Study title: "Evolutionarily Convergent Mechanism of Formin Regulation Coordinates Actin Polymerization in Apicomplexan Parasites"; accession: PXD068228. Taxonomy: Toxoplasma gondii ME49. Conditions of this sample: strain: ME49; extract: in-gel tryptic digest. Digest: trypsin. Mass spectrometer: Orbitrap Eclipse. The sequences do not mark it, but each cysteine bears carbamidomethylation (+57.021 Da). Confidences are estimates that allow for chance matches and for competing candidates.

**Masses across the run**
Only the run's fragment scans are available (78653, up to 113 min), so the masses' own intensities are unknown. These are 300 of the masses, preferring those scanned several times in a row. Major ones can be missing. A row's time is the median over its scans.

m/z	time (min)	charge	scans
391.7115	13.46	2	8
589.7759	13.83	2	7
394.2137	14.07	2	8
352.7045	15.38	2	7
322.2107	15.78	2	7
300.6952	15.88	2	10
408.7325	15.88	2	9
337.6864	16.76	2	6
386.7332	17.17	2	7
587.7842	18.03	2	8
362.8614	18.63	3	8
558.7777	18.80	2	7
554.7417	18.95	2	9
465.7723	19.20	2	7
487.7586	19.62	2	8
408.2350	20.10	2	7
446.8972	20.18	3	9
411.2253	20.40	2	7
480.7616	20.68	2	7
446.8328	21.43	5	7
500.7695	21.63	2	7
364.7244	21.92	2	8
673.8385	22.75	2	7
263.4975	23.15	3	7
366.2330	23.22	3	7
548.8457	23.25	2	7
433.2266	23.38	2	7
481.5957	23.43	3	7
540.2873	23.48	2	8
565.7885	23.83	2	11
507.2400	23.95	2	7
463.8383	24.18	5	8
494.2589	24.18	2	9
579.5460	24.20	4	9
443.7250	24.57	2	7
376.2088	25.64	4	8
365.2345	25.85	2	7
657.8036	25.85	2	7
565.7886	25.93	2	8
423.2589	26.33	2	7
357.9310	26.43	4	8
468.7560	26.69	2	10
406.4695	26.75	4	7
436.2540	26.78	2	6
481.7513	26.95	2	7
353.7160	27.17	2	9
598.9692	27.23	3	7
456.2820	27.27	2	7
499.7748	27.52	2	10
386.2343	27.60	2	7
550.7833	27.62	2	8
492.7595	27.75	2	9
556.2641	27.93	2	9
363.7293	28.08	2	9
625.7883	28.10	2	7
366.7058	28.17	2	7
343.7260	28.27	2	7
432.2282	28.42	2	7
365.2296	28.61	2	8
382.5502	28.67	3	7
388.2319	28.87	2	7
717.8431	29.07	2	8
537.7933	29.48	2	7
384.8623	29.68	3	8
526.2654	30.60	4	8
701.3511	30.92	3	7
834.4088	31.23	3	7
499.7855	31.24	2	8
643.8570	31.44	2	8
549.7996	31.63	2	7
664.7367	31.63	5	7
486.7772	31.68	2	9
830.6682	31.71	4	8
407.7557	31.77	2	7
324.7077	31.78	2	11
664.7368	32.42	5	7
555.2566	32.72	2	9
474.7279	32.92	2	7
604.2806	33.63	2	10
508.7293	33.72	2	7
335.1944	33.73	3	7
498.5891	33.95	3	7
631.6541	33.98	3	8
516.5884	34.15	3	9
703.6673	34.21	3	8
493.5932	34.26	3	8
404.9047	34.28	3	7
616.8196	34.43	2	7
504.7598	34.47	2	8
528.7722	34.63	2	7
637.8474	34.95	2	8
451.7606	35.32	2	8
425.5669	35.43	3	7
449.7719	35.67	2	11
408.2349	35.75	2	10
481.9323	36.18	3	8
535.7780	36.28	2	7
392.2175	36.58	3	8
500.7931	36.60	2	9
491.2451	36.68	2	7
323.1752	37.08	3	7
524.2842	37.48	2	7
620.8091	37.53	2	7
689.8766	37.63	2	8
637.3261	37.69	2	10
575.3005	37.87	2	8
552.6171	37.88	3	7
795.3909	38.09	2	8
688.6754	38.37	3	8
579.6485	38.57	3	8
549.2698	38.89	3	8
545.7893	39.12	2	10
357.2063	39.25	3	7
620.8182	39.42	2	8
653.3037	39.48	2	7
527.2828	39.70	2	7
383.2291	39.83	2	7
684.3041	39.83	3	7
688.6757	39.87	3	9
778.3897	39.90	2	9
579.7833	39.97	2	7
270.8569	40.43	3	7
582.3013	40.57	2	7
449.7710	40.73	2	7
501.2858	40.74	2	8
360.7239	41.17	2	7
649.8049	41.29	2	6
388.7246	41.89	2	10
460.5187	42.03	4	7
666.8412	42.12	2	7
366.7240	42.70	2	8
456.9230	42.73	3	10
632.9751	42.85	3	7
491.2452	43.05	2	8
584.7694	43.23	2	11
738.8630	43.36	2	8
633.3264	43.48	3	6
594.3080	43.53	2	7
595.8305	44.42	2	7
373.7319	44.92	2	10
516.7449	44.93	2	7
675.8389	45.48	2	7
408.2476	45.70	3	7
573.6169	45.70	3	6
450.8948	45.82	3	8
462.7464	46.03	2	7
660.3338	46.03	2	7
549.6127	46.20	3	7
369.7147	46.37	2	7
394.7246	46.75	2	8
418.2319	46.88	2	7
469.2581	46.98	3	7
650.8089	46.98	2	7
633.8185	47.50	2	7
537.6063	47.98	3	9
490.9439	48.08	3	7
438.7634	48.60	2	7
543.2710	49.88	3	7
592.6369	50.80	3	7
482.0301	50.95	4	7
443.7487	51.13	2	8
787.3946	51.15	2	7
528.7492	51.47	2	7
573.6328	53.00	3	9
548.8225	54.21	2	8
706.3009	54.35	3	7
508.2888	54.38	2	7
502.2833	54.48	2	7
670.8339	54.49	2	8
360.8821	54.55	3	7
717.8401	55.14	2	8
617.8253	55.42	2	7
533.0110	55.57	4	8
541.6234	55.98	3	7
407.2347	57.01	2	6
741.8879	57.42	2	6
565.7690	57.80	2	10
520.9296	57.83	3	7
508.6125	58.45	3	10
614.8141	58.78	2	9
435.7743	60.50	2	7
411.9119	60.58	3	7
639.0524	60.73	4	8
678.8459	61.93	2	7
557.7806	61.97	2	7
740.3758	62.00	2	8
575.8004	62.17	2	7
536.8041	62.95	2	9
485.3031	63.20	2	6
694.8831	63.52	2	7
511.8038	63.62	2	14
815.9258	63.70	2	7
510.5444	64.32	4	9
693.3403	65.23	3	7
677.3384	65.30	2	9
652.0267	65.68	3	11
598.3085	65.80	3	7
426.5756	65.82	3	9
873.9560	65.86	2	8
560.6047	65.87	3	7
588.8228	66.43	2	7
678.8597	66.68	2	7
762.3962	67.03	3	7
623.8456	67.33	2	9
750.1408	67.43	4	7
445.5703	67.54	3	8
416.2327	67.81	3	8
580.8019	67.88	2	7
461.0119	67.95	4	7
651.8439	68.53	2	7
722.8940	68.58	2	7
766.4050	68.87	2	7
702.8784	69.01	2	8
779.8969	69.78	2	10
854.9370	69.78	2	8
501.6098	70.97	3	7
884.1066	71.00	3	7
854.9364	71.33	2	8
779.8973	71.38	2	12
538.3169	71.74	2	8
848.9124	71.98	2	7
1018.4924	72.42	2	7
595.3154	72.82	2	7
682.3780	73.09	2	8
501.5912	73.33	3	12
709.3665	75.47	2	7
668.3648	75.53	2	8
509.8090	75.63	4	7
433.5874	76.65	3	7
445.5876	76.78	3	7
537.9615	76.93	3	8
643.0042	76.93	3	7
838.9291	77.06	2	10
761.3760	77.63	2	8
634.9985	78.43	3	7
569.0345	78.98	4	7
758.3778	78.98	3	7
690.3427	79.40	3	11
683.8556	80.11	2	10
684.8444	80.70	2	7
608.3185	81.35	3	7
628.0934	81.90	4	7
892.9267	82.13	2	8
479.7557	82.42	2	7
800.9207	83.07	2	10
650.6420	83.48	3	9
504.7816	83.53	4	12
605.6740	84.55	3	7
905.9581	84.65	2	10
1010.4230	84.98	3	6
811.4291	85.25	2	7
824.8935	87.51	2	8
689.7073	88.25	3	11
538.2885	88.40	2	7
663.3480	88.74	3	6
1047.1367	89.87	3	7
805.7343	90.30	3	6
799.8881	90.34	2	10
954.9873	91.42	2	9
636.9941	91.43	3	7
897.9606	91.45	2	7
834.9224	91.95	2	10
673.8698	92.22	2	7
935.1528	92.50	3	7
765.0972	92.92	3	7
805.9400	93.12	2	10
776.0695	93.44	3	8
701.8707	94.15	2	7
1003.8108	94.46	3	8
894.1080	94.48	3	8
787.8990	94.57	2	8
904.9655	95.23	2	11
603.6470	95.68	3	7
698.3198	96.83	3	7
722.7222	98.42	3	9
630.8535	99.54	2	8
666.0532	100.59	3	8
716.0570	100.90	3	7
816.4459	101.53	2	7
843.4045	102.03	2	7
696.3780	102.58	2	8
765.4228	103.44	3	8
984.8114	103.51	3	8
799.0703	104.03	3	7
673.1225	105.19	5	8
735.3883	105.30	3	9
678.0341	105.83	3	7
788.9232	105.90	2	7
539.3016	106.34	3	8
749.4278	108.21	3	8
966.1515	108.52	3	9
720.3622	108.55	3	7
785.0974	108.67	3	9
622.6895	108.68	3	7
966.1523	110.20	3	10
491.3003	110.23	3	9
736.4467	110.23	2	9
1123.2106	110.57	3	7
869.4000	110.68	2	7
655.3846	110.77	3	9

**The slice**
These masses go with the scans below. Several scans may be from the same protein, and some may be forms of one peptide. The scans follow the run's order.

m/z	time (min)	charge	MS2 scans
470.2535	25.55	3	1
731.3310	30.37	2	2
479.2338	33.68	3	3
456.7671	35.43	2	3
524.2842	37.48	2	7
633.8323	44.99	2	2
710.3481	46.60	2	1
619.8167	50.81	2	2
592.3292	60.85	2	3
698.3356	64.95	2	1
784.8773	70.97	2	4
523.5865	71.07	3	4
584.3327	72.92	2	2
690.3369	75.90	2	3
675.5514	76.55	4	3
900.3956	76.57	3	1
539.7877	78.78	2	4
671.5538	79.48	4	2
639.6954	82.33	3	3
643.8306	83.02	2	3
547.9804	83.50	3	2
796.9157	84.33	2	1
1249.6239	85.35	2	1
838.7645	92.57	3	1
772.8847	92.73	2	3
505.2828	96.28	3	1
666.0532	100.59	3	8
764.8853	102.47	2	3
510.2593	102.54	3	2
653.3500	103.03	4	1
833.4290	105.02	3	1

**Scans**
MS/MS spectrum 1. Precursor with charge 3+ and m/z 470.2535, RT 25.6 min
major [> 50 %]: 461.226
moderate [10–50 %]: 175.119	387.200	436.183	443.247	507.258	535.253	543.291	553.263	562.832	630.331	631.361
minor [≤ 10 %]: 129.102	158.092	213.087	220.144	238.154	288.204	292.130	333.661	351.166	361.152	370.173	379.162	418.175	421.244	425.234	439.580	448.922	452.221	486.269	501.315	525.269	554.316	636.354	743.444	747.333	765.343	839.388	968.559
Annotation:
ion	m/z
y1 +R	175.119
y2 +L	288.204
y4 +NV	501.315
y6 +LE	743.444
y8 +PQ	968.559
y9²⁺ +R	562.832
y10²⁺ +H	631.361
y10³⁺	421.244
b5²⁺	333.661
y1-NH3	158.092
y9-NH3²⁺	554.316
prec-CH4SO³⁺	448.922
Call: M[Oxidation]HRPQLENVLR (near certain)
Protein: Glucose-6-phosphate 1-dehydrogenase (TGME49_294200, A0A125YWK7)

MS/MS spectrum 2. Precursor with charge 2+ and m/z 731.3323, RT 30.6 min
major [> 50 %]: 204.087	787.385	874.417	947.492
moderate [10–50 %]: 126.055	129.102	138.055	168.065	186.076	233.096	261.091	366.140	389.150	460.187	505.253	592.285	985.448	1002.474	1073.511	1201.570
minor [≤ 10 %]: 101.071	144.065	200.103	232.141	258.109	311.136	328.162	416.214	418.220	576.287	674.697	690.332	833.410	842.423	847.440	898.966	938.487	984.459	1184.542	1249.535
Annotation:
ion	m/z
y2 +GR	232.141
y3 +W	418.220
y4 +S	505.253
y5 +A	576.287
y6 +N	690.332
y7 +P	787.385
y8 +S	874.417
y9 +Q	1002.474
y10 +A	1073.511
y11 +Q	1201.570
b2 +ME	261.091
b3 +Q	389.150
b4 +A	460.187
y9-H2O	984.459
y9-NH3	985.448
y11-NH3	1184.542
y11-H2O²⁺	592.285
a2	233.096
internal QA	200.103
internal EQ	258.109
internal QAQ	328.162
Imm-Q	101.071
Call: MEQAQSPNASWGR (near certain)
Protein: Glucose-6-phosphate 1-dehydrogenase (TGME49_294200, A0A125YWK7)

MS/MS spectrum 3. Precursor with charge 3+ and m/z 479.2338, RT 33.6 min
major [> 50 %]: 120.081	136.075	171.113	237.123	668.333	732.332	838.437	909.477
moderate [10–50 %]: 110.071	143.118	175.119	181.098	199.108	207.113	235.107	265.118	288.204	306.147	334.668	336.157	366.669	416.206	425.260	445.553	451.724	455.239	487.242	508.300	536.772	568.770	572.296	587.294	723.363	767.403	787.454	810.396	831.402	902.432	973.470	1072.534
Annotation:
ion	m/z
y1 +R	175.119
y2 +I	288.204
y3 +H	425.260
y4 +M[Oxidation]	572.296
y5 +C	732.332
y5²⁺	366.669
y6 +V	831.402
y6²⁺	416.206
y7 +A	902.432
y7²⁺	451.724
y8 +A	973.470
y8²⁺	487.242
y9²⁺ +Y	568.770
y11³⁺ +PT	445.553
b2 +TP	199.108
y4-CH4SO	508.300
y5-CH4SO	668.333
y5-CH4SO²⁺	334.668
y6-CH4SO	767.403
y7-CH4SO	838.437
y8-CH4SO	909.477
y8-CH4SO²⁺	455.239
y9-CH4SO	1072.534
y9-CH4SO²⁺	536.772
b2-H2O	181.098
b6-H2O	587.294
a2	171.113
internal YA-CO	207.113
internal YA	235.107
internal TY-CO	237.123
internal TY	265.118
internal YAA	306.147
internal TYA	336.157
Imm-H	110.071
Imm-Y	136.075
Call: TPTYAAVCM[Oxidation]HIR (near certain)
Protein: Glucose-6-phosphate 1-dehydrogenase (TGME49_294200, A0A125YWK7)

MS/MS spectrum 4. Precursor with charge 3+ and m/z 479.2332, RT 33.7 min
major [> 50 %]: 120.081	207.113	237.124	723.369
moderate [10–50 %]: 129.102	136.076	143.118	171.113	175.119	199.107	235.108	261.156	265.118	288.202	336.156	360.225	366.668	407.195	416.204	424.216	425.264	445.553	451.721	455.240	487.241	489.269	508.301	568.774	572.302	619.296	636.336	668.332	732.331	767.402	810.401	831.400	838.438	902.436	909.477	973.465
The same precursor as scan 3 and at about the same time. The peaks in common include that scan's y6, y6²⁺, y7, y7²⁺, y8, y8²⁺, y9²⁺ and y11³⁺.
Annotation:
ion	m/z
y1 +R	175.119
y2 +I	288.202
y3 +H	425.264
y4 +M[Oxidation]	572.302
y5 +C	732.331
y5²⁺	366.668
y6 +V	831.400
y6²⁺	416.204
y7 +A	902.436
y7²⁺	451.721
y8 +A	973.465
y8²⁺	487.241
y9²⁺ +Y	568.774
y10²⁺ +T	619.296
y11³⁺ +P	445.553
b2 +TP	199.107
y4-CH4SO	508.301
y5-CH4SO	668.332
y6-CH4SO	767.402
y7-CH4SO	838.438
y8-CH4SO	909.477
y8-CH4SO²⁺	455.240
a2	171.113
internal TYA	336.156
internal TYAA	407.195
Imm-Y	136.076
Call: TPTYAAVCM[Oxidation]HIR (near certain)
Protein: Glucose-6-phosphate 1-dehydrogenase (TGME49_294200, A0A125YWK7)

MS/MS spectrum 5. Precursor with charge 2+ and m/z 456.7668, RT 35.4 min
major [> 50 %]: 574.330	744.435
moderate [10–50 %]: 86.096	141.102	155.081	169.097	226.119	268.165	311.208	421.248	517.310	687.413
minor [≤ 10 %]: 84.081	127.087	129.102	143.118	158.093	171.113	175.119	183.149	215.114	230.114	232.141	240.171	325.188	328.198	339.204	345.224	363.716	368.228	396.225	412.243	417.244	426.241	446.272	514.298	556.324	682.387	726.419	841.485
Annotation:
ion	m/z
y1 +R	175.119
y2 +G	232.141
y3 +L	345.224
y4 +T	446.272
y5 +A	517.310
y6 +G	574.330
y7 +L	687.413
y8 +G	744.435
y9 +P	841.485
y9²⁺	421.248
b2 +AP	169.097
b3 +G	226.119
b4 +L	339.204
b5 +G	396.225
y1-NH3	158.093
y2-NH3	215.114
y3-NH3	328.198
y6-H2O	556.324
y8-H2O	726.419
y8-H2O²⁺	363.716
y9-H2O²⁺	412.243
a2	141.102
a4	311.208
a5	368.228
internal PG-CO	127.087
internal GL-CO	143.118
internal PG	155.081
internal GL	171.113
internal GAT	230.114
internal PGL	268.165
internal PGLG	325.188
Imm-L/I	86.096
Call: APGLGATLGR (near certain)
Protein: Glucose-6-phosphate 1-dehydrogenase (TGME49_294200, A0A125YWK7)

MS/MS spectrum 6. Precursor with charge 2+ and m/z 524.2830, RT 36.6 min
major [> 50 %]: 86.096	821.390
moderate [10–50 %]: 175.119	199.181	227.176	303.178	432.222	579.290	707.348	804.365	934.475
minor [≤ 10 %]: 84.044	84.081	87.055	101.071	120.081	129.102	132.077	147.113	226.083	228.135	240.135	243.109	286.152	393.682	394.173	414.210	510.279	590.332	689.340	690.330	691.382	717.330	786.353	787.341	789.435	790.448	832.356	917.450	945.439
Annotation:
ion	m/z
y1 +R	175.119
y2 +Q	303.178
y3 +E	432.222
y4 +F	579.290
y5 +Q	707.348
y6 +N	821.390
y7 +L	934.475
b2 +LL	227.176
y2-NH3	286.152
y3-H2O	414.210
y5-H2O	689.340
y6-NH3	804.365
y7-NH3	917.450
a2	199.181
internal LN	228.135
internal NQ	243.109
Imm-E-H2O	84.044
Imm-L/I	86.096
Imm-N	87.055
Imm-Q	101.071
Imm-F	120.081
Call: LLNQFEQR (near certain)
Protein: Glucose-6-phosphate 1-dehydrogenase (TGME49_294200, A0A125YWK7)

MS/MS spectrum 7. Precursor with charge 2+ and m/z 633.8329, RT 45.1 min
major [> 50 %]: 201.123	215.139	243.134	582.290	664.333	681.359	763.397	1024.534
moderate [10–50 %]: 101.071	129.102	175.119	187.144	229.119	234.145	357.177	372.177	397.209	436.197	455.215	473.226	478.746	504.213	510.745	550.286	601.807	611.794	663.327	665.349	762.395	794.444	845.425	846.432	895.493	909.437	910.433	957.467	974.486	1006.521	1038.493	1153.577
Annotation:
ion	m/z
y2 +SK	234.145
y3 +Y	397.209
y5 +GQ	582.290
y6 +V	681.359
y7 +I	794.444
y8 +T	895.493
y9 +E	1024.534
y10 +E	1153.577
b2 +LE	243.134
b3 +E	372.177
b4 +T	473.226
y1-H2O	129.102
y6-NH3	664.333
y9-H2O	1006.521
b4-H2O	455.215
a2	215.139
Imm-Q	101.071
Call: LEETIVGQYSK (near certain)
Protein: Glucose-6-phosphate 1-dehydrogenase (TGME49_294200, A0A125YWK7)
Further peaks fit a co-eluting peptide: DLQM[Oxidation]VNITCR (2+, m/z 633.30): y1 175.119, b2 229.119, b3 357.177, y3 436.197, b4 504.213, y5 663.327, y6 762.395, y7 909.437

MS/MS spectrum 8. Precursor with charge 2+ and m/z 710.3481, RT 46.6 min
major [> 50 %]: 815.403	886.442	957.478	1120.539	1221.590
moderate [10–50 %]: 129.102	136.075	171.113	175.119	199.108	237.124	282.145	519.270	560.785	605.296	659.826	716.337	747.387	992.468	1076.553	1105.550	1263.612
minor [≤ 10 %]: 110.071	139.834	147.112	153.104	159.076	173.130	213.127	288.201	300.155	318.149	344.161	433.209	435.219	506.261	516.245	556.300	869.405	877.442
Relative to scan 4, the neutral mass is about 16.00 Da lighter. The peaks in common include scan 4's b2, y1 and y2. Moved by the same mass: that scan's y4 to 556.300, y5 to 716.337, y6 to 815.403, y7 to 886.442, y8 to 957.478.
Annotation:
ion	m/z
y1 +R	175.119
y2 +I	288.201
y4 +MH	556.300
y5 +C	716.337
y6 +V	815.403
y7 +A	886.442
y8 +A	957.478
y9 +Y	1120.539
y10 +T	1221.590
y11²⁺ +P	659.826
b2 +TP	199.108
b3 +T	300.155
b6 +YAA	605.296
y7-NH3	869.405
b3-H2O	282.145
b5-H2O	516.245
a2	171.113
internal PTYA	433.209
Imm-H	110.071
Imm-Y	136.075
Call: TPTYAAVCMHIR (near certain)
Protein: Glucose-6-phosphate 1-dehydrogenase (TGME49_294200, A0A125YWK7)

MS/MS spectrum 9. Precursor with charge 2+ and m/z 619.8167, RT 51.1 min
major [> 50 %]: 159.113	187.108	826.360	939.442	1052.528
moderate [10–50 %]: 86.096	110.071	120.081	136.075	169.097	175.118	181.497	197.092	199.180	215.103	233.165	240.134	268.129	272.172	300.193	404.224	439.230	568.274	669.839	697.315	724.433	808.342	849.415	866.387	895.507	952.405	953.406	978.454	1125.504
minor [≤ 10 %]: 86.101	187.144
Annotation:
ion	m/z
y1 +R	175.118
y3 +TY	439.230
y4 +E	568.274
y5 +E	697.315
y6 +E	826.360
y7 +L	939.442
y8 +L	1052.528
b2 +SV	187.108
b3 +L	300.193
y6-H2O	808.342
b2-H2O	169.097
a2	159.113
Imm-L/I	86.096
Imm-Y	136.075
Call: SVLLEEETYR (near certain)
Protein: Glucose-6-phosphate 1-dehydrogenase (TGME49_294200, A0A125YWK7)

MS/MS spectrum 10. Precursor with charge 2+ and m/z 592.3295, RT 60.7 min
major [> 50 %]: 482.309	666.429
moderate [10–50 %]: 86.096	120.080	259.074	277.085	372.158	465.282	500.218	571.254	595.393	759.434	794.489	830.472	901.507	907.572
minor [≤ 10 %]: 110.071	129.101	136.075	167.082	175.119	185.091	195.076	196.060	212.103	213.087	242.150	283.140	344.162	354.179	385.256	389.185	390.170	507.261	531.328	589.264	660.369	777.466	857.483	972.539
Annotation:
ion	m/z
y1 +R	175.119
y3 +PL	385.256
y4 +P	482.309
y5 +L	595.393
y6 +A	666.429
y7 +Q	794.489
y8 +L	907.572
b2 +EM[Oxidation]	277.085
b3 +L	390.170
b5 +QA	589.264
y4-NH3	465.282
y7-NH3	777.466
b2-CH4SO	213.087
b2-H2O	259.074
b3-H2O	372.158
b4-H2O	500.218
b5-H2O	571.254
internal LQ	242.150
internal M[Oxidation]LQ	389.185
Imm-L/I	86.096
Call: EM[Oxidation]LQALPPLR (near certain)
Protein: Glucose-6-phosphate 1-dehydrogenase (TGME49_294200, A0A125YWK7)

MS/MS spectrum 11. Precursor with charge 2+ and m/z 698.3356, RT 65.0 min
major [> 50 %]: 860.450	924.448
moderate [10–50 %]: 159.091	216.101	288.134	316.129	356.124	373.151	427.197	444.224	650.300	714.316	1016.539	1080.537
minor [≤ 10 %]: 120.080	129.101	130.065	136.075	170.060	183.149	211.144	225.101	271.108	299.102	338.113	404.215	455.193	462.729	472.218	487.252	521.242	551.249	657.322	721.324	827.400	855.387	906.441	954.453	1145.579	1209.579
Annotation:
ion	m/z
y4	404.215
y5 +M[Oxidation]	551.249
y6 +Y	714.316
y7 +I	827.400
y8 +P	924.448
y8²⁺	462.729
y10 +GV	1080.537
y11 +E	1209.579
b2 +WE	316.129
b3 +G	373.151
b4 +V	472.218
y1-H2O	129.101
y5-CH4SO	487.252
y8-CH4SO	860.450
y8-H2O	906.441
y10-CH4SO	1016.539
y11-CH4SO	1145.579
a2	288.134
a4	444.224
internal PI-CO	183.149
internal PI	211.144
internal PIYM[Oxidation]	521.242
internal PIYM[Oxidation]EA	721.324
Imm-Y	136.075
Imm-W	159.091
Call: WEGVPIYM[Oxidation]EAGK (near certain)
Protein: Glucose-6-phosphate 1-dehydrogenase (TGME49_294200, A0A125YWK7)

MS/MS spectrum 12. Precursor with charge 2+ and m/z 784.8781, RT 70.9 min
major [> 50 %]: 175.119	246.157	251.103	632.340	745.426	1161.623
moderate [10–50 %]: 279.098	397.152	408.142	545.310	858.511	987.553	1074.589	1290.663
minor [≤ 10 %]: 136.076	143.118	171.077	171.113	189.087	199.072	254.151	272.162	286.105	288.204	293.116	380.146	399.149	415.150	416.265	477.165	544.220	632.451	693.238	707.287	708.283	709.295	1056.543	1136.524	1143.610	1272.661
Annotation:
ion	m/z
y1 +R	175.119
y2 +L	288.204
y3 +Q	416.265
y4 +E	545.310
y5 +S	632.340
y6 +L	745.426
y7 +L	858.511
y8 +E	987.553
y9 +S	1074.589
y10 +S	1161.623
y11 +E	1290.663
b2 +DY	279.098
b3 +E	408.142
y10-H2O	1143.610
y11-H2O	1272.661
b4-H2O	477.165
b6-H2O	693.238
a2	251.103
a3	380.146
internal YE	293.116
Imm-Y	136.076
Call: DYESSELLSEQLR (near certain)
Protein: Glucose-6-phosphate 1-dehydrogenase (TGME49_294200, A0A125YWK7)

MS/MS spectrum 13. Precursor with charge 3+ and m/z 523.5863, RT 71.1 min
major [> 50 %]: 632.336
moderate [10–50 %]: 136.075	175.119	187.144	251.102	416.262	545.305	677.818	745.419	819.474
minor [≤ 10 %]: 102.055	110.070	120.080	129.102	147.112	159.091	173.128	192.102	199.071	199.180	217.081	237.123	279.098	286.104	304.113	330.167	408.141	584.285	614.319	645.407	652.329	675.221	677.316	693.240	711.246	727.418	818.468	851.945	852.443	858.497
The same neutral mass as scan 12, in a different charge state and at about the same time. The peaks in common include scan 12's b2, b3, y1, y3, y4, y5, y6 and y7.
Annotation:
ion	m/z
y1 +R	175.119
y3 +QL	416.262
y4 +E	545.305
y5 +S	632.336
y6 +L	745.419
y7 +L	858.497
b2 +DY	279.098
b3 +E	408.141
b6 +SSE	711.246
b6-H2O	693.240
a2	251.102
internal ES-H2O	199.071
internal ES	217.081
internal ESS-H2O	286.104
internal ESS	304.113
internal SEL	330.167
Imm-E	102.055
Imm-Y	136.075
Call: DYESSELLSEQLR (near certain)
Protein: Glucose-6-phosphate 1-dehydrogenase (TGME49_294200, A0A125YWK7)

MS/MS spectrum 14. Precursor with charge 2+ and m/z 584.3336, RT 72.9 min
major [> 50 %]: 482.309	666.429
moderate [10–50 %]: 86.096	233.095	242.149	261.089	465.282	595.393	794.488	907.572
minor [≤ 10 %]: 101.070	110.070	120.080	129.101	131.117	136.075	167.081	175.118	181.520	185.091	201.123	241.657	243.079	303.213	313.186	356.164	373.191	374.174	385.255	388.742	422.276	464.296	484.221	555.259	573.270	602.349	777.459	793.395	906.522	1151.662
Compared with scan 10, this peptide measures about 15.99 Da lighter. Shared peaks include scan 10's y1, y3, y4, y5, y6, y7 and y8. Moved by the same mass: scan 10's b2 to 261.089, b3 to 374.174, b5 to 573.270.
Annotation:
ion	m/z
y1 +R	175.118
y3 +PL	385.255
y4 +P	482.309
y5 +L	595.393
y6 +A	666.429
y7 +Q	794.488
y8 +L	907.572
b2 +EM	261.089
b3 +L	374.174
b5 +QA	573.270
y4-H2O	464.296
y4-NH3	465.282
y7-NH3	777.459
b2-H2O	243.079
b3-H2O	356.164
b4-H2O	484.221
b5-H2O	555.259
a2	233.095
internal LQ	242.149
internal LQA	313.186
internal MLQ	373.191
Imm-L/I	86.096
Imm-Q	101.070
Call: EMLQALPPLR (near certain)
Protein: Glucose-6-phosphate 1-dehydrogenase (TGME49_294200, A0A125YWK7)

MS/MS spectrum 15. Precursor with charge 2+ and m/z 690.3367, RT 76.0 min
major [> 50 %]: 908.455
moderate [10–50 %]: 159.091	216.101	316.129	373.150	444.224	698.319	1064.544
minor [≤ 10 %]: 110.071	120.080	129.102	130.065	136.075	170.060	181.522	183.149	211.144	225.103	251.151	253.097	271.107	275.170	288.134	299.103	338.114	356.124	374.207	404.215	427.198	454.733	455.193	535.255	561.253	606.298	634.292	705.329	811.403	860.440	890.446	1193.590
Against scan 11, the neutral mass is about 16.00 Da lighter. Recurring here: that scan's b2, b3 and y4. Moved by the same mass, divided by the ion's charge: that scan's y5 to 535.255, y6 to 698.319, y7 to 811.403, y8 to 908.455, y8²⁺ to 454.733.
Annotation:
ion	m/z
y3 +AGK	275.170
y4 +E	404.215
y5 +M	535.255
y6 +Y	698.319
y7 +I	811.403
y8 +P	908.455
y8²⁺	454.733
y10 +GV	1064.544
y11 +E	1193.590
b2 +WE	316.129
b3 +G	373.150
y1-H2O	129.102
y8-H2O	890.446
a2	288.134
internal PI-CO	183.149
internal PI	211.144
internal PIY	374.207
internal PIYME	634.292
internal PIYMEA	705.329
Imm-Y	136.075
Imm-W	159.091
Call: WEGVPIYMEAGK (near certain)
Protein: Glucose-6-phosphate 1-dehydrogenase (TGME49_294200, A0A125YWK7)

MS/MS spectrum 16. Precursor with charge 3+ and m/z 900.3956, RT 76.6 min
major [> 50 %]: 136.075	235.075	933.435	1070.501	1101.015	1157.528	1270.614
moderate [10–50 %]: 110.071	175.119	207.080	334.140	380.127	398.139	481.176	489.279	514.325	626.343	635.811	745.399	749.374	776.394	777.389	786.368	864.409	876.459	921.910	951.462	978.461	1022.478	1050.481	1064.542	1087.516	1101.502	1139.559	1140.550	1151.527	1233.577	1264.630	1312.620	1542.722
Annotation:
ion	m/z
y1 +R	175.119
y4 +NIS	489.279
y5 +H	626.343
y6 +C	786.368
y7 +F	933.435
y8 +H	1070.501
y9 +S	1157.528
y10 +L	1270.614
y10²⁺	635.811
y12²⁺ +NI	749.374
y14²⁺ +DD	864.409
y15²⁺ +D	921.910
y16²⁺ +I	978.461
y18²⁺ +GS	1050.481
y19²⁺ +T	1101.015
y20²⁺ +T	1151.527
b2 +M[Oxidation]S	235.075
b3 +Y	398.139
b3-CH4SO	334.140
b3-H2O	380.127
b4-H2O	481.176
a2	207.080
Imm-H	110.071
Imm-Y	136.075
Call: M[Oxidation]SYTTGSIDDDNILSHFCHNISR (near certain)
Protein: Glucose-6-phosphate 1-dehydrogenase (TGME49_294200, A0A125YWK7)

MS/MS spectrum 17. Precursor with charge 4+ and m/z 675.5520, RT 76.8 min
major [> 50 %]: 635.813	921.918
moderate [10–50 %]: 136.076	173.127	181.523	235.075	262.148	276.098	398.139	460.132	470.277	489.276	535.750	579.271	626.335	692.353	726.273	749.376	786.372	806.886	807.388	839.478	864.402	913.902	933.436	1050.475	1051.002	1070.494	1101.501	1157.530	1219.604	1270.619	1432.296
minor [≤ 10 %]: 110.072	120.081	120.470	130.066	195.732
Same neutral mass as scan 16, at another charge and at about the same time. The peaks in common include that scan's y8, y9, y10, y10²⁺, y12²⁺, y14²⁺, y15²⁺ and y18²⁺.
Annotation:
ion	m/z
y2 +SR	262.148
y4 +NI	489.276
y5 +H	626.335
y6 +C	786.372
y7 +F	933.436
y8 +H	1070.494
y8²⁺	535.750
y9 +S	1157.530
y9²⁺	579.271
y10 +L	1270.619
y10²⁺	635.813
y11²⁺ +I	692.353
y12²⁺ +N	749.376
y13²⁺ +D	806.886
y14²⁺ +D	864.402
y15²⁺ +D	921.918
y18²⁺ +GSI	1050.475
b2 +M[Oxidation]S	235.075
b3 +Y	398.139
b7-H2O	726.273
internal DDDN	460.132
Imm-H	110.072
Imm-F	120.081
Imm-Y	136.076
y13²⁺ iso1	807.388
Call: M[Oxidation]SYTTGSIDDDNILSHFCHNISR (near certain)
Protein: Glucose-6-phosphate 1-dehydrogenase (TGME49_294200, A0A125YWK7)

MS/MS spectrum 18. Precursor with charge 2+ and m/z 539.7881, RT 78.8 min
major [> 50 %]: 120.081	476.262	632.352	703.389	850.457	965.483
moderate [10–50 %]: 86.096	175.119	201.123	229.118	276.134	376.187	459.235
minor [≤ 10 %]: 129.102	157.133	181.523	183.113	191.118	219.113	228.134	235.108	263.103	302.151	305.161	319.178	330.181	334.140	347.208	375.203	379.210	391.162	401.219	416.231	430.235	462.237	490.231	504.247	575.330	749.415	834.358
Annotation:
ion	m/z
y1 +R	175.119
y3 +GF	379.210
y4 +P	476.262
y5 +V	575.330
y6 +G	632.352
y7 +A	703.389
y8 +F	850.457
y9 +D	965.483
b2 +ID	229.118
b3 +F	376.187
b5 +AG	504.247
y2-NH3	305.161
y4-NH3	459.235
a2	201.123
internal FA-CO	191.118
internal FA	219.113
internal AGV	228.134
internal DF-CO	235.108
internal DF	263.103
internal FAG	276.134
internal PGF	302.151
internal DFA	334.140
internal FAGV	375.203
internal DFAG	391.162
internal VPGF	401.219
Imm-L/I	86.096
Imm-F	120.081
Call: IDFAGVPGFR (near certain)
Protein: Glucose-6-phosphate 1-dehydrogenase (TGME49_294200, A0A125YWK7)

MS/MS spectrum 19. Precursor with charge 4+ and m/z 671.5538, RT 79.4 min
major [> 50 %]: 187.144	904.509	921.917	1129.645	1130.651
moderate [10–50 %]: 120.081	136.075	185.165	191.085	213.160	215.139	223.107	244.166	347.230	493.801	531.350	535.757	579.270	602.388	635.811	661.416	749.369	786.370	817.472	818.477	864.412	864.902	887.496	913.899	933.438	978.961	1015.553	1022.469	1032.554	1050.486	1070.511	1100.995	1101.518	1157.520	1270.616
Relative to scan 16, the neutral mass is about 15.98 Da lighter. The peaks in common include scan 16's y8, y9, y10, y10²⁺, y12²⁺, y14²⁺, y15²⁺ and y18²⁺.
Annotation:
ion	m/z
y6	786.370
y7 +F	933.438
y8 +H	1070.511
y8²⁺	535.757
y9 +S	1157.520
y9²⁺	579.270
y10 +L	1270.616
y10²⁺	635.811
y12²⁺ +NI	749.369
y14²⁺ +DD	864.412
y15²⁺ +D	921.917
y18²⁺ +GSI	1050.486
a2	191.085
Imm-F	120.081
Imm-Y	136.075
Call: MSYTTGSIDDDNILSHFCHNISR (very likely)
Protein: Glucose-6-phosphate 1-dehydrogenase (TGME49_294200, A0A125YWK7)

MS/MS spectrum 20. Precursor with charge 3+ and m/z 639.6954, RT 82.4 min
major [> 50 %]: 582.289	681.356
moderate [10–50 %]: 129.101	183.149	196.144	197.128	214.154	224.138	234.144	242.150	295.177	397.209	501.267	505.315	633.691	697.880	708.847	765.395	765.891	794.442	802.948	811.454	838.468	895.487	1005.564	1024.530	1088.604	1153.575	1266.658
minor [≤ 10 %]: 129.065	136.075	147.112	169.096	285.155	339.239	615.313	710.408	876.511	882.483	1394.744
Against scan 7, this peptide measures about 650.41 Da heavier. Recurring here: scan 7's y2, y3, y5, y6, y7, y8, y9 and y10.
Annotation:
ion	m/z
y1 +K	147.112
y2 +S	234.144
y3 +Y	397.209
y5 +GQ	582.289
y6 +V	681.356
y7 +I	794.442
y8 +T	895.487
y9 +E	1024.530
y10 +E	1153.575
y11 +L	1266.658
y12 +K	1394.744
y12²⁺	697.880
y14²⁺ +PI	802.948
y15²⁺ +A	838.468
b2 +QI	242.150
y1-H2O	129.101
b2-H2O	224.138
b3-H2O	295.177
b5-H2O	505.315
b8-NH3	876.511
b9-NH3	1005.564
a2	214.154
prec-H2O³⁺	633.691
internal AP	169.096
internal VGQ	285.155
internal PIK	339.239
internal PIKLEE	710.408
Imm-Y	136.075
Call: QIAPIKLEETIVGQYSK (near certain)
Protein: Glucose-6-phosphate 1-dehydrogenase (TGME49_294200, A0A125YWK7)

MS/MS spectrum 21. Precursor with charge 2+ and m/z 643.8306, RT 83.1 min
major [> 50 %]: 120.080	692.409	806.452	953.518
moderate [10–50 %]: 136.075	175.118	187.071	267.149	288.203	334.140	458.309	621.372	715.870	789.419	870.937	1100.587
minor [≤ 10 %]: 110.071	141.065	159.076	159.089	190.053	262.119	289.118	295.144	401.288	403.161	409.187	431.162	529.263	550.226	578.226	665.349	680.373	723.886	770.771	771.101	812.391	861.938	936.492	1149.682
Annotation:
ion	m/z
y1 +R	175.118
y2 +I	288.203
y3 +I	401.288
y4 +G	458.309
y5 +Y	621.372
y6 +A	692.409
y7 +N	806.452
y8 +F	953.518
y9 +F	1100.587
b2 +GE	187.071
b3 +F	334.140
y7-NH3	789.419
y8-NH3	936.492
b5-NH3	578.226
a2	159.076
internal FN	262.119
internal FF-CO	267.149
internal FF	295.144
internal FFN	409.187
Imm-F	120.080
Imm-Y	136.075
Call: GEFFNAYGIIR (near certain)
Protein: Glucose-6-phosphate 1-dehydrogenase (TGME49_294200, A0A125YWK7)

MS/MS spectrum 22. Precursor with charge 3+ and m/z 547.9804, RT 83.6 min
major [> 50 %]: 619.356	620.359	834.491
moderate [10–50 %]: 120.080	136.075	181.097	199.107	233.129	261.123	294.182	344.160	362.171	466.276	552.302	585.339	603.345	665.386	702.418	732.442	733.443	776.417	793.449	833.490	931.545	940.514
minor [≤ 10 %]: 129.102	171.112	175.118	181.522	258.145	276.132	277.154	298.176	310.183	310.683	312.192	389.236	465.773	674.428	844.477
Annotation:
ion	m/z
y3 +LEK	389.236
y4 +Y	552.302
y5 +L	665.386
y6 +Q	793.449
y7 +F	940.514
y10²⁺ +PTV	619.356
b5	603.345
b6 +V	702.418
y1-H2O	129.102
y2-H2O	258.145
y6-NH3	776.417
b5-H2O	585.339
a6	674.428
internal PTV	298.176
internal YPT-H2O	344.160
internal YPT	362.171
Imm-F	120.080
Imm-Y	136.075
Call: KIYPTVFQLYLEK (near certain)
Protein: Glucose-6-phosphate 1-dehydrogenase (TGME49_294200, A0A125YWK7)

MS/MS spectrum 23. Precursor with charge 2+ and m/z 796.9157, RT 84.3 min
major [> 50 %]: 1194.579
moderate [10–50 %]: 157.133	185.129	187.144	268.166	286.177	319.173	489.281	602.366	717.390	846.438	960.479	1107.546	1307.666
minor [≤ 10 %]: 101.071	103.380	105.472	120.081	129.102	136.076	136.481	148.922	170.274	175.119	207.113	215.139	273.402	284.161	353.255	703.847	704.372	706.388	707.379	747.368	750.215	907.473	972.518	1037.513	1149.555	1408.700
Annotation:
ion	m/z
y1 +R	175.119
y3 +SG	319.173
y5 +GI	489.281
y6 +I	602.366
y7 +D	717.390
y8 +E	846.438
y9 +N	960.479
y10 +F	1107.546
y11 +S	1194.579
y12 +I	1307.666
y13 +T	1408.700
b2 +AL	185.129
b3 +T	286.177
b3-H2O	268.166
a2	157.133
internal LT-CO	187.144
internal LT	215.139
Imm-F	120.081
Call: ALTISFNEDIGISGR (near certain)
Protein: Glucose-6-phosphate 1-dehydrogenase (TGME49_294200, A0A125YWK7)

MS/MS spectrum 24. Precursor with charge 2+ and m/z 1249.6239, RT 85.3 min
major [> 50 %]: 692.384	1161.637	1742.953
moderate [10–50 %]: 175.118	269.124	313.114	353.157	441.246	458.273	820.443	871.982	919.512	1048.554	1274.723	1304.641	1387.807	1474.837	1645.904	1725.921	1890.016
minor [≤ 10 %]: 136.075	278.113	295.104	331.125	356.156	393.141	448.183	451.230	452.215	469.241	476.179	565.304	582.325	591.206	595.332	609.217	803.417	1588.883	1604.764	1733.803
Annotation:
ion	m/z
y1 +R	175.118
y4 +PSV	458.273
y5 +H	595.332
y6 +P	692.384
y7 +Q	820.443
y8 +V	919.512
y9 +E	1048.554
y10 +L	1161.637
y11 +I	1274.723
y12 +L	1387.807
y13 +S	1474.837
y14 +N	1588.883
y15 +G	1645.904
y16 +P	1742.953
y16²⁺	871.982
y17 +F	1890.016
b3 +ESN	331.125
b5 +YD	609.217
y4-NH3	441.246
y7-NH3	803.417
y16-NH3	1725.921
b3-H2O	313.114
b4-H2O	476.179
b5-H2O	591.206
internal PGN	269.124
internal NY	278.113
internal PGNS	356.156
internal NYD	393.141
internal PGNSL	469.241
internal PGNSLI	582.325
Imm-Y	136.075
Call: ESNYDFPGNSLILEVQPHPSVR (near certain)
Protein: Glucose-6-phosphate 1-dehydrogenase (TGME49_294200, A0A125YWK7)

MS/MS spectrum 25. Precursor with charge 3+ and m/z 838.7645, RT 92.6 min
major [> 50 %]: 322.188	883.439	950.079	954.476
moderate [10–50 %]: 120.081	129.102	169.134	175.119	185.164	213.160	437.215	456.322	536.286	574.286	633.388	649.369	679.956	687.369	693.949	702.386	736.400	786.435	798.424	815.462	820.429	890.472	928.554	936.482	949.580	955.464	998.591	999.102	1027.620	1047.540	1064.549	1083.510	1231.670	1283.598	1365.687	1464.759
Annotation:
ion	m/z
y1 +R	175.119
y2 +F	322.188
y3 +D	437.215
y4 +V	536.286
y5 +L	649.369
y6 +S	736.400
y7 +M[Oxidation]	883.439
y8 +A	954.476
y11 +SNQ	1283.598
b6	702.386
b7 +L	815.462
b8 +I	928.554
b9 +V	1027.620
b11 +GM[Oxidation]	1231.670
y8-CH4SO	890.472
internal IV-CO	185.164
internal IV	213.160
internal PESFL	574.286
internal PESFLI	687.369
Imm-F	120.081
Call: KLPESFLIVGM[Oxidation]SNQAM[Oxidation]SLVDFR (near certain)
Protein: Glucose-6-phosphate 1-dehydrogenase (TGME49_294200, A0A125YWK7)

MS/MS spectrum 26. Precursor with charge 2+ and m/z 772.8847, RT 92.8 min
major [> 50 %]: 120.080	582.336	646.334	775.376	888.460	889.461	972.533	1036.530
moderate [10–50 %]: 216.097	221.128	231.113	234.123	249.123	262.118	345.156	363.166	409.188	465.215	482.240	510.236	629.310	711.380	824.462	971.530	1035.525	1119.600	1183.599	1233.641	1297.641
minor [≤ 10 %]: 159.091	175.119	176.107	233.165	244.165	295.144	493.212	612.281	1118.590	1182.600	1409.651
Annotation:
ion	m/z
y1 +R	175.119
y5	646.334
y6 +E	775.376
y7 +L	888.460
y8 +F	1035.525
y9 +F	1182.600
b2 +FT	249.123
b3 +N	363.166
b4 +F	510.236
y5-CH4SO	582.336
y5-NH3	629.310
y6-CH4SO	711.380
y7-CH4SO	824.462
y8-CH4SO	971.530
b2-H2O	231.113
b3-H2O	345.156
b4-NH3	493.212
a2	221.128
a4	482.240
internal TN	216.097
internal NF-CO	234.123
internal NF	262.118
internal FF	295.144
internal NFF	409.188
Imm-F	120.080
y7 iso1	889.461
Call: FTNFFLEPLM[Oxidation]NR (near certain)
Protein: Glucose-6-phosphate 1-dehydrogenase (TGME49_294200, A0A125YWK7)

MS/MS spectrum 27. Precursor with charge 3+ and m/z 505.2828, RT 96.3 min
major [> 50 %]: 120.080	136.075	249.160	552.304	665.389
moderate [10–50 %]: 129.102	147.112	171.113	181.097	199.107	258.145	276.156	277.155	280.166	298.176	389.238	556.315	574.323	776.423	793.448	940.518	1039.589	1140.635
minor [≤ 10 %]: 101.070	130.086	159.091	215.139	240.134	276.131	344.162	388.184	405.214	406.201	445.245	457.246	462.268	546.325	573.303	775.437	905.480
Relative to scan 22, the neutral mass is about 128.09 Da lighter. The peaks in common include that scan's y3, y4, y5, y6 and y7. Shifted by that mass: that scan's b6 to 574.323 (b5 here).
Annotation:
ion	m/z
y1 +K	147.112
y2 +E	276.156
y3 +L	389.238
y4 +Y	552.304
y5 +L	665.389
y6 +Q	793.448
y7 +F	940.518
y8 +V	1039.589
y9 +T	1140.635
b2 +IY	277.155
b5 +PTV	574.323
y1-H2O	129.102
y1-NH3	130.086
y2-H2O	258.145
y6-H2O	775.437
y6-NH3	776.423
b4-H2O	457.246
b5-H2O	556.315
a2	249.160
internal PT-CO	171.113
internal PT-H2O	181.097
internal PT	199.107
internal PTV-H2O	280.166
internal PTV	298.176
internal QLY	405.214
internal PTVF	445.245
internal PTVFQ	573.303
Imm-Q	101.070
Imm-F	120.080
Imm-Y	136.075
Call: IYPTVFQLYLEK (near certain)
Protein: Glucose-6-phosphate 1-dehydrogenase (TGME49_294200, A0A125YWK7)

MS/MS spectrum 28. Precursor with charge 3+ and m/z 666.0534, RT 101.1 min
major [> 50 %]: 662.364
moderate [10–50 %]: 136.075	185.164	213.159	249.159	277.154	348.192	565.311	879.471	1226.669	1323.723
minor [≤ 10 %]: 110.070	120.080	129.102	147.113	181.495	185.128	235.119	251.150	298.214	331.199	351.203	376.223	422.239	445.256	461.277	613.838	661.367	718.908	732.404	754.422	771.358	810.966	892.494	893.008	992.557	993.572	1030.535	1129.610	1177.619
Annotation:
ion	m/z
y1 +K	147.113
y3 +GF	351.203
y4 +A	422.239
y7 +PAA	661.367
y8 +A	732.404
y9 +F	879.471
y10 +I	992.557
y11 +H	1129.610
y11²⁺	565.311
y12 +P	1226.669
y12²⁺	613.838
y13 +P	1323.723
y13²⁺	662.364
y14²⁺ +L	718.908
y15²⁺ +A	754.422
y16²⁺ +L	810.966
y17²⁺ +Y	892.494
b2 +VL	213.159
b3 +Y	376.223
y1-H2O	129.102
y2-NH3	277.154
a2	185.164
internal LA	185.128
internal PH	235.119
internal HI	251.150
internal LAL	298.214
internal YLA	348.192
internal LPPH	445.256
internal LYLA	461.277
Imm-H	110.070
Imm-F	120.080
Imm-Y	136.075
Call: VLYLALPPHIFAPAAAGFK (near certain)
Protein: Glucose-6-phosphate 1-dehydrogenase (TGME49_294200, A0A125YWK7)

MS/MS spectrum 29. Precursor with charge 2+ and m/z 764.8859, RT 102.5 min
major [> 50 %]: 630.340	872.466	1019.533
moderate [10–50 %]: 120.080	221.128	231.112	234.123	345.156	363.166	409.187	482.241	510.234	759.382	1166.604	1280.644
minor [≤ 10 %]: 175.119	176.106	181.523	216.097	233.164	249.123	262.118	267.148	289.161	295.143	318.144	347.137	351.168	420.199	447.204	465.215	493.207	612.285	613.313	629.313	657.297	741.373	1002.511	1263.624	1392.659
Against scan 26, the neutral mass is about 16.00 Da lighter. Shared peaks include scan 26's b2, b3, b4 and y1. Shifted by that mass: that scan's y5 to 630.340, y6 to 759.382, y7 to 872.466, y8 to 1019.533, y9 to 1166.604.
Annotation:
ion	m/z
y1 +R	175.119
y2 +N	289.161
y3 +M	420.199
y5 +PL	630.340
y6 +E	759.382
y7 +L	872.466
y8 +F	1019.533
y9 +F	1166.604
y10 +N	1280.644
b2 +FT	249.123
b3 +N	363.166
b4 +F	510.234
b5 +F	657.297
y5-NH3	613.313
y6-H2O	741.373
y8-NH3	1002.511
y10-NH3	1263.624
b2-H2O	231.112
b3-H2O	345.156
b4-NH3	493.207
a2	221.128
a4	482.241
internal TN	216.097
internal NF-CO	234.123
internal NF	262.118
internal FF-CO	267.148
internal FF	295.143
internal NFF	409.187
Imm-F	120.080
Call: FTNFFLEPLMNR (near certain)
Protein: Glucose-6-phosphate 1-dehydrogenase (TGME49_294200, A0A125YWK7)

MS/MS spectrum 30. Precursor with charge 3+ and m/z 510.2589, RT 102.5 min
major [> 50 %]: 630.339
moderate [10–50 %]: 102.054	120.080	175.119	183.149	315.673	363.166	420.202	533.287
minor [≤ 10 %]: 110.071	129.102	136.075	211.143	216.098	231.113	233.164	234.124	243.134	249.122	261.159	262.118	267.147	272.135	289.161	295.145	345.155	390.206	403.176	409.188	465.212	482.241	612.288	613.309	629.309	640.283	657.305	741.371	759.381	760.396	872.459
Same neutral mass as scan 29, at another charge and at about the same time. The peaks in common include scan 29's b3, b5, y1, y2, y3, y5, y6 and y7.
Annotation:
ion	m/z
y1 +R	175.119
y2 +N	289.161
y3 +M	420.202
y4 +L	533.287
y4²⁺	267.147
y5 +P	630.339
y5²⁺	315.673
y6 +E	759.381
y7 +L	872.459
b2 +FT	249.122
b3 +N	363.166
b5 +FF	657.305
y2-NH3	272.135
y3-NH3	403.176
y5-NH3	613.309
y6-H2O	741.371
b2-H2O	231.113
b3-H2O	345.155
b5-NH3	640.283
a5	629.309
internal PL-CO	183.149
internal PL	211.143
internal TN	216.098
internal FL-CO	233.164
internal NF-CO	234.124
internal LE	243.134
internal FL	261.159
internal NF	262.118
internal FF	295.145
internal NFF	409.188
Imm-E	102.054
Imm-F	120.080
Call: FTNFFLEPLMNR (near certain)
Protein: Glucose-6-phosphate 1-dehydrogenase (TGME49_294200, A0A125YWK7)

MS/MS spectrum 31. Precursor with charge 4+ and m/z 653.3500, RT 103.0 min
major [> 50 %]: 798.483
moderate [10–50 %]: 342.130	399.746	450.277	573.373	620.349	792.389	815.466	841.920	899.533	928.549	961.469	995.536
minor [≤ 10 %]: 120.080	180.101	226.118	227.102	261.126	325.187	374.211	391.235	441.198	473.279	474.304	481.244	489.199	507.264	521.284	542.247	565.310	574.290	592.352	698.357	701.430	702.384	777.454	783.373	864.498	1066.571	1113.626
Against scan 25, the neutral mass is about 96.10 Da heavier. Shared peaks include that scan's b6, b7 and b8.
Annotation:
ion	m/z
y3 +FRK	450.277
y4 +D	565.310
y6 +LV	777.454
y7 +S	864.498
y8 +M	995.536
y9 +A	1066.571
y12²⁺ +SNQ	698.357
y14²⁺ +GM	792.389
y15²⁺ +V	841.920
b6	702.384
b7 +L	815.466
b8 +I	928.549
y14-H2O²⁺	783.373
internal PESFL	574.290
Imm-F	120.080
Call: KLPESFLIVGMSNQAMSLVDFRK (near certain)
Protein: Glucose-6-phosphate 1-dehydrogenase (TGME49_294200, A0A125YWK7)

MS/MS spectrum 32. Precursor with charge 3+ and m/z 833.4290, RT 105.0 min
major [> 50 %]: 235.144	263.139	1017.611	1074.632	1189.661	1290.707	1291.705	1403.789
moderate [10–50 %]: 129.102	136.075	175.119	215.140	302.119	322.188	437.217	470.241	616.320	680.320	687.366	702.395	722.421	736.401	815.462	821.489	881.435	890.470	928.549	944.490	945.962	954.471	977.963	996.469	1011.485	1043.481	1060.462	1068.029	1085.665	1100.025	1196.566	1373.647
Compared with scan 25, the neutral mass is about 16.01 Da lighter. Recurring here: scan 25's b7, b8, y1, y2, y3, y6 and y8.
Annotation:
ion	m/z
y1 +R	175.119
y2 +F	322.188
y3 +D	437.217
y6 +SLV	736.401
y8 +AM[Oxidation]	954.471
y10 +NQ	1196.566
b7	815.462
b8 +I	928.549
y8-CH4SO	890.470
Call: KLPESFLIVGMSNQAM[Oxidation]SLVDFR (very likely)
Protein: Glucose-6-phosphate 1-dehydrogenase (TGME49_294200, A0A125YWK7)

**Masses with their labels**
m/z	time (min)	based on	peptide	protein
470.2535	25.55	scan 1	M[Oxidation]HRPQLENVLR	Glucose-6-phosphate 1-dehydrogenase (A0A125YWK7)
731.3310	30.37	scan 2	MEQAQSPNASWGR	Glucose-6-phosphate 1-dehydrogenase (A0A125YWK7)
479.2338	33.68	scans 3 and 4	TPTYAAVCM[Oxidation]HIR	Glucose-6-phosphate 1-dehydrogenase (A0A125YWK7)
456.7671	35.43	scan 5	APGLGATLGR	Glucose-6-phosphate 1-dehydrogenase (A0A125YWK7)
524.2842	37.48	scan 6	LLNQFEQR	Glucose-6-phosphate 1-dehydrogenase (A0A125YWK7)
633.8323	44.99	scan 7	LEETIVGQYSK	Glucose-6-phosphate 1-dehydrogenase (A0A125YWK7)
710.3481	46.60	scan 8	TPTYAAVCMHIR	Glucose-6-phosphate 1-dehydrogenase (A0A125YWK7)
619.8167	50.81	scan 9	SVLLEEETYR	Glucose-6-phosphate 1-dehydrogenase (A0A125YWK7)
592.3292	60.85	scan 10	EM[Oxidation]LQALPPLR	Glucose-6-phosphate 1-dehydrogenase (A0A125YWK7)
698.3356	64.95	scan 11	WEGVPIYM[Oxidation]EAGK	Glucose-6-phosphate 1-dehydrogenase (A0A125YWK7)
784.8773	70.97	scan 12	DYESSELLSEQLR	Glucose-6-phosphate 1-dehydrogenase (A0A125YWK7)
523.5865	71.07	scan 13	DYESSELLSEQLR	Glucose-6-phosphate 1-dehydrogenase (A0A125YWK7)
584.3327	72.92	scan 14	EMLQALPPLR	Glucose-6-phosphate 1-dehydrogenase (A0A125YWK7)
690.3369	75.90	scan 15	WEGVPIYMEAGK	Glucose-6-phosphate 1-dehydrogenase (A0A125YWK7)
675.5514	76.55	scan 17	M[Oxidation]SYTTGSIDDDNILSHFCHNISR	Glucose-6-phosphate 1-dehydrogenase (A0A125YWK7)
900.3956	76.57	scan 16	M[Oxidation]SYTTGSIDDDNILSHFCHNISR	Glucose-6-phosphate 1-dehydrogenase (A0A125YWK7)
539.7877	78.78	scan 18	IDFAGVPGFR	Glucose-6-phosphate 1-dehydrogenase (A0A125YWK7)
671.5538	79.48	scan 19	MSYTTGSIDDDNILSHFCHNISR	Glucose-6-phosphate 1-dehydrogenase (A0A125YWK7)
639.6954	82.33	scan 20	QIAPIKLEETIVGQYSK	Glucose-6-phosphate 1-dehydrogenase (A0A125YWK7)
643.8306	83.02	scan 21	GEFFNAYGIIR	Glucose-6-phosphate 1-dehydrogenase (A0A125YWK7)
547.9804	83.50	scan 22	KIYPTVFQLYLEK	Glucose-6-phosphate 1-dehydrogenase (A0A125YWK7)
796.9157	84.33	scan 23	ALTISFNEDIGISGR	Glucose-6-phosphate 1-dehydrogenase (A0A125YWK7)
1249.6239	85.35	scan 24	ESNYDFPGNSLILEVQPHPSVR	Glucose-6-phosphate 1-dehydrogenase (A0A125YWK7)
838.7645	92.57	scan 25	KLPESFLIVGM[Oxidation]SNQAM[Oxidation]SLVDFR	Glucose-6-phosphate 1-dehydrogenase (A0A125YWK7)
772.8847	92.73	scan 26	FTNFFLEPLM[Oxidation]NR	Glucose-6-phosphate 1-dehydrogenase (A0A125YWK7)
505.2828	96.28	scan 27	IYPTVFQLYLEK	Glucose-6-phosphate 1-dehydrogenase (A0A125YWK7)
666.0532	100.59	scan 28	VLYLALPPHIFAPAAAGFK	Glucose-6-phosphate 1-dehydrogenase (A0A125YWK7)
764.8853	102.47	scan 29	FTNFFLEPLMNR	Glucose-6-phosphate 1-dehydrogenase (A0A125YWK7)
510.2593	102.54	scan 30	FTNFFLEPLMNR	Glucose-6-phosphate 1-dehydrogenase (A0A125YWK7)
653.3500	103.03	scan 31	KLPESFLIVGMSNQAMSLVDFRK	Glucose-6-phosphate 1-dehydrogenase (A0A125YWK7)
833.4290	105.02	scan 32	KLPESFLIVGMSNQAM[Oxidation]SLVDFR	Glucose-6-phosphate 1-dehydrogenase (A0A125YWK7)

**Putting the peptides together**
- Scans 1, 2, 3, 4, 5, 6, 7, 8, 9, 10, 11, 12, 13, 14, 15, 16, 17, 18, 19, 20, 21, 22, 23, 24, 25, 26, 27, 28, 29, 30, 31 and 32: 22 peptides of Glucose-6-phosphate 1-dehydrogenase (TGME49_294200, A0A125YWK7). These scans cover residues 71-117, 128-190, 211-233, 241-262, 267-292, 329-345, 366-377, 381-392, 403-434 and 441-450 of its 560 residues.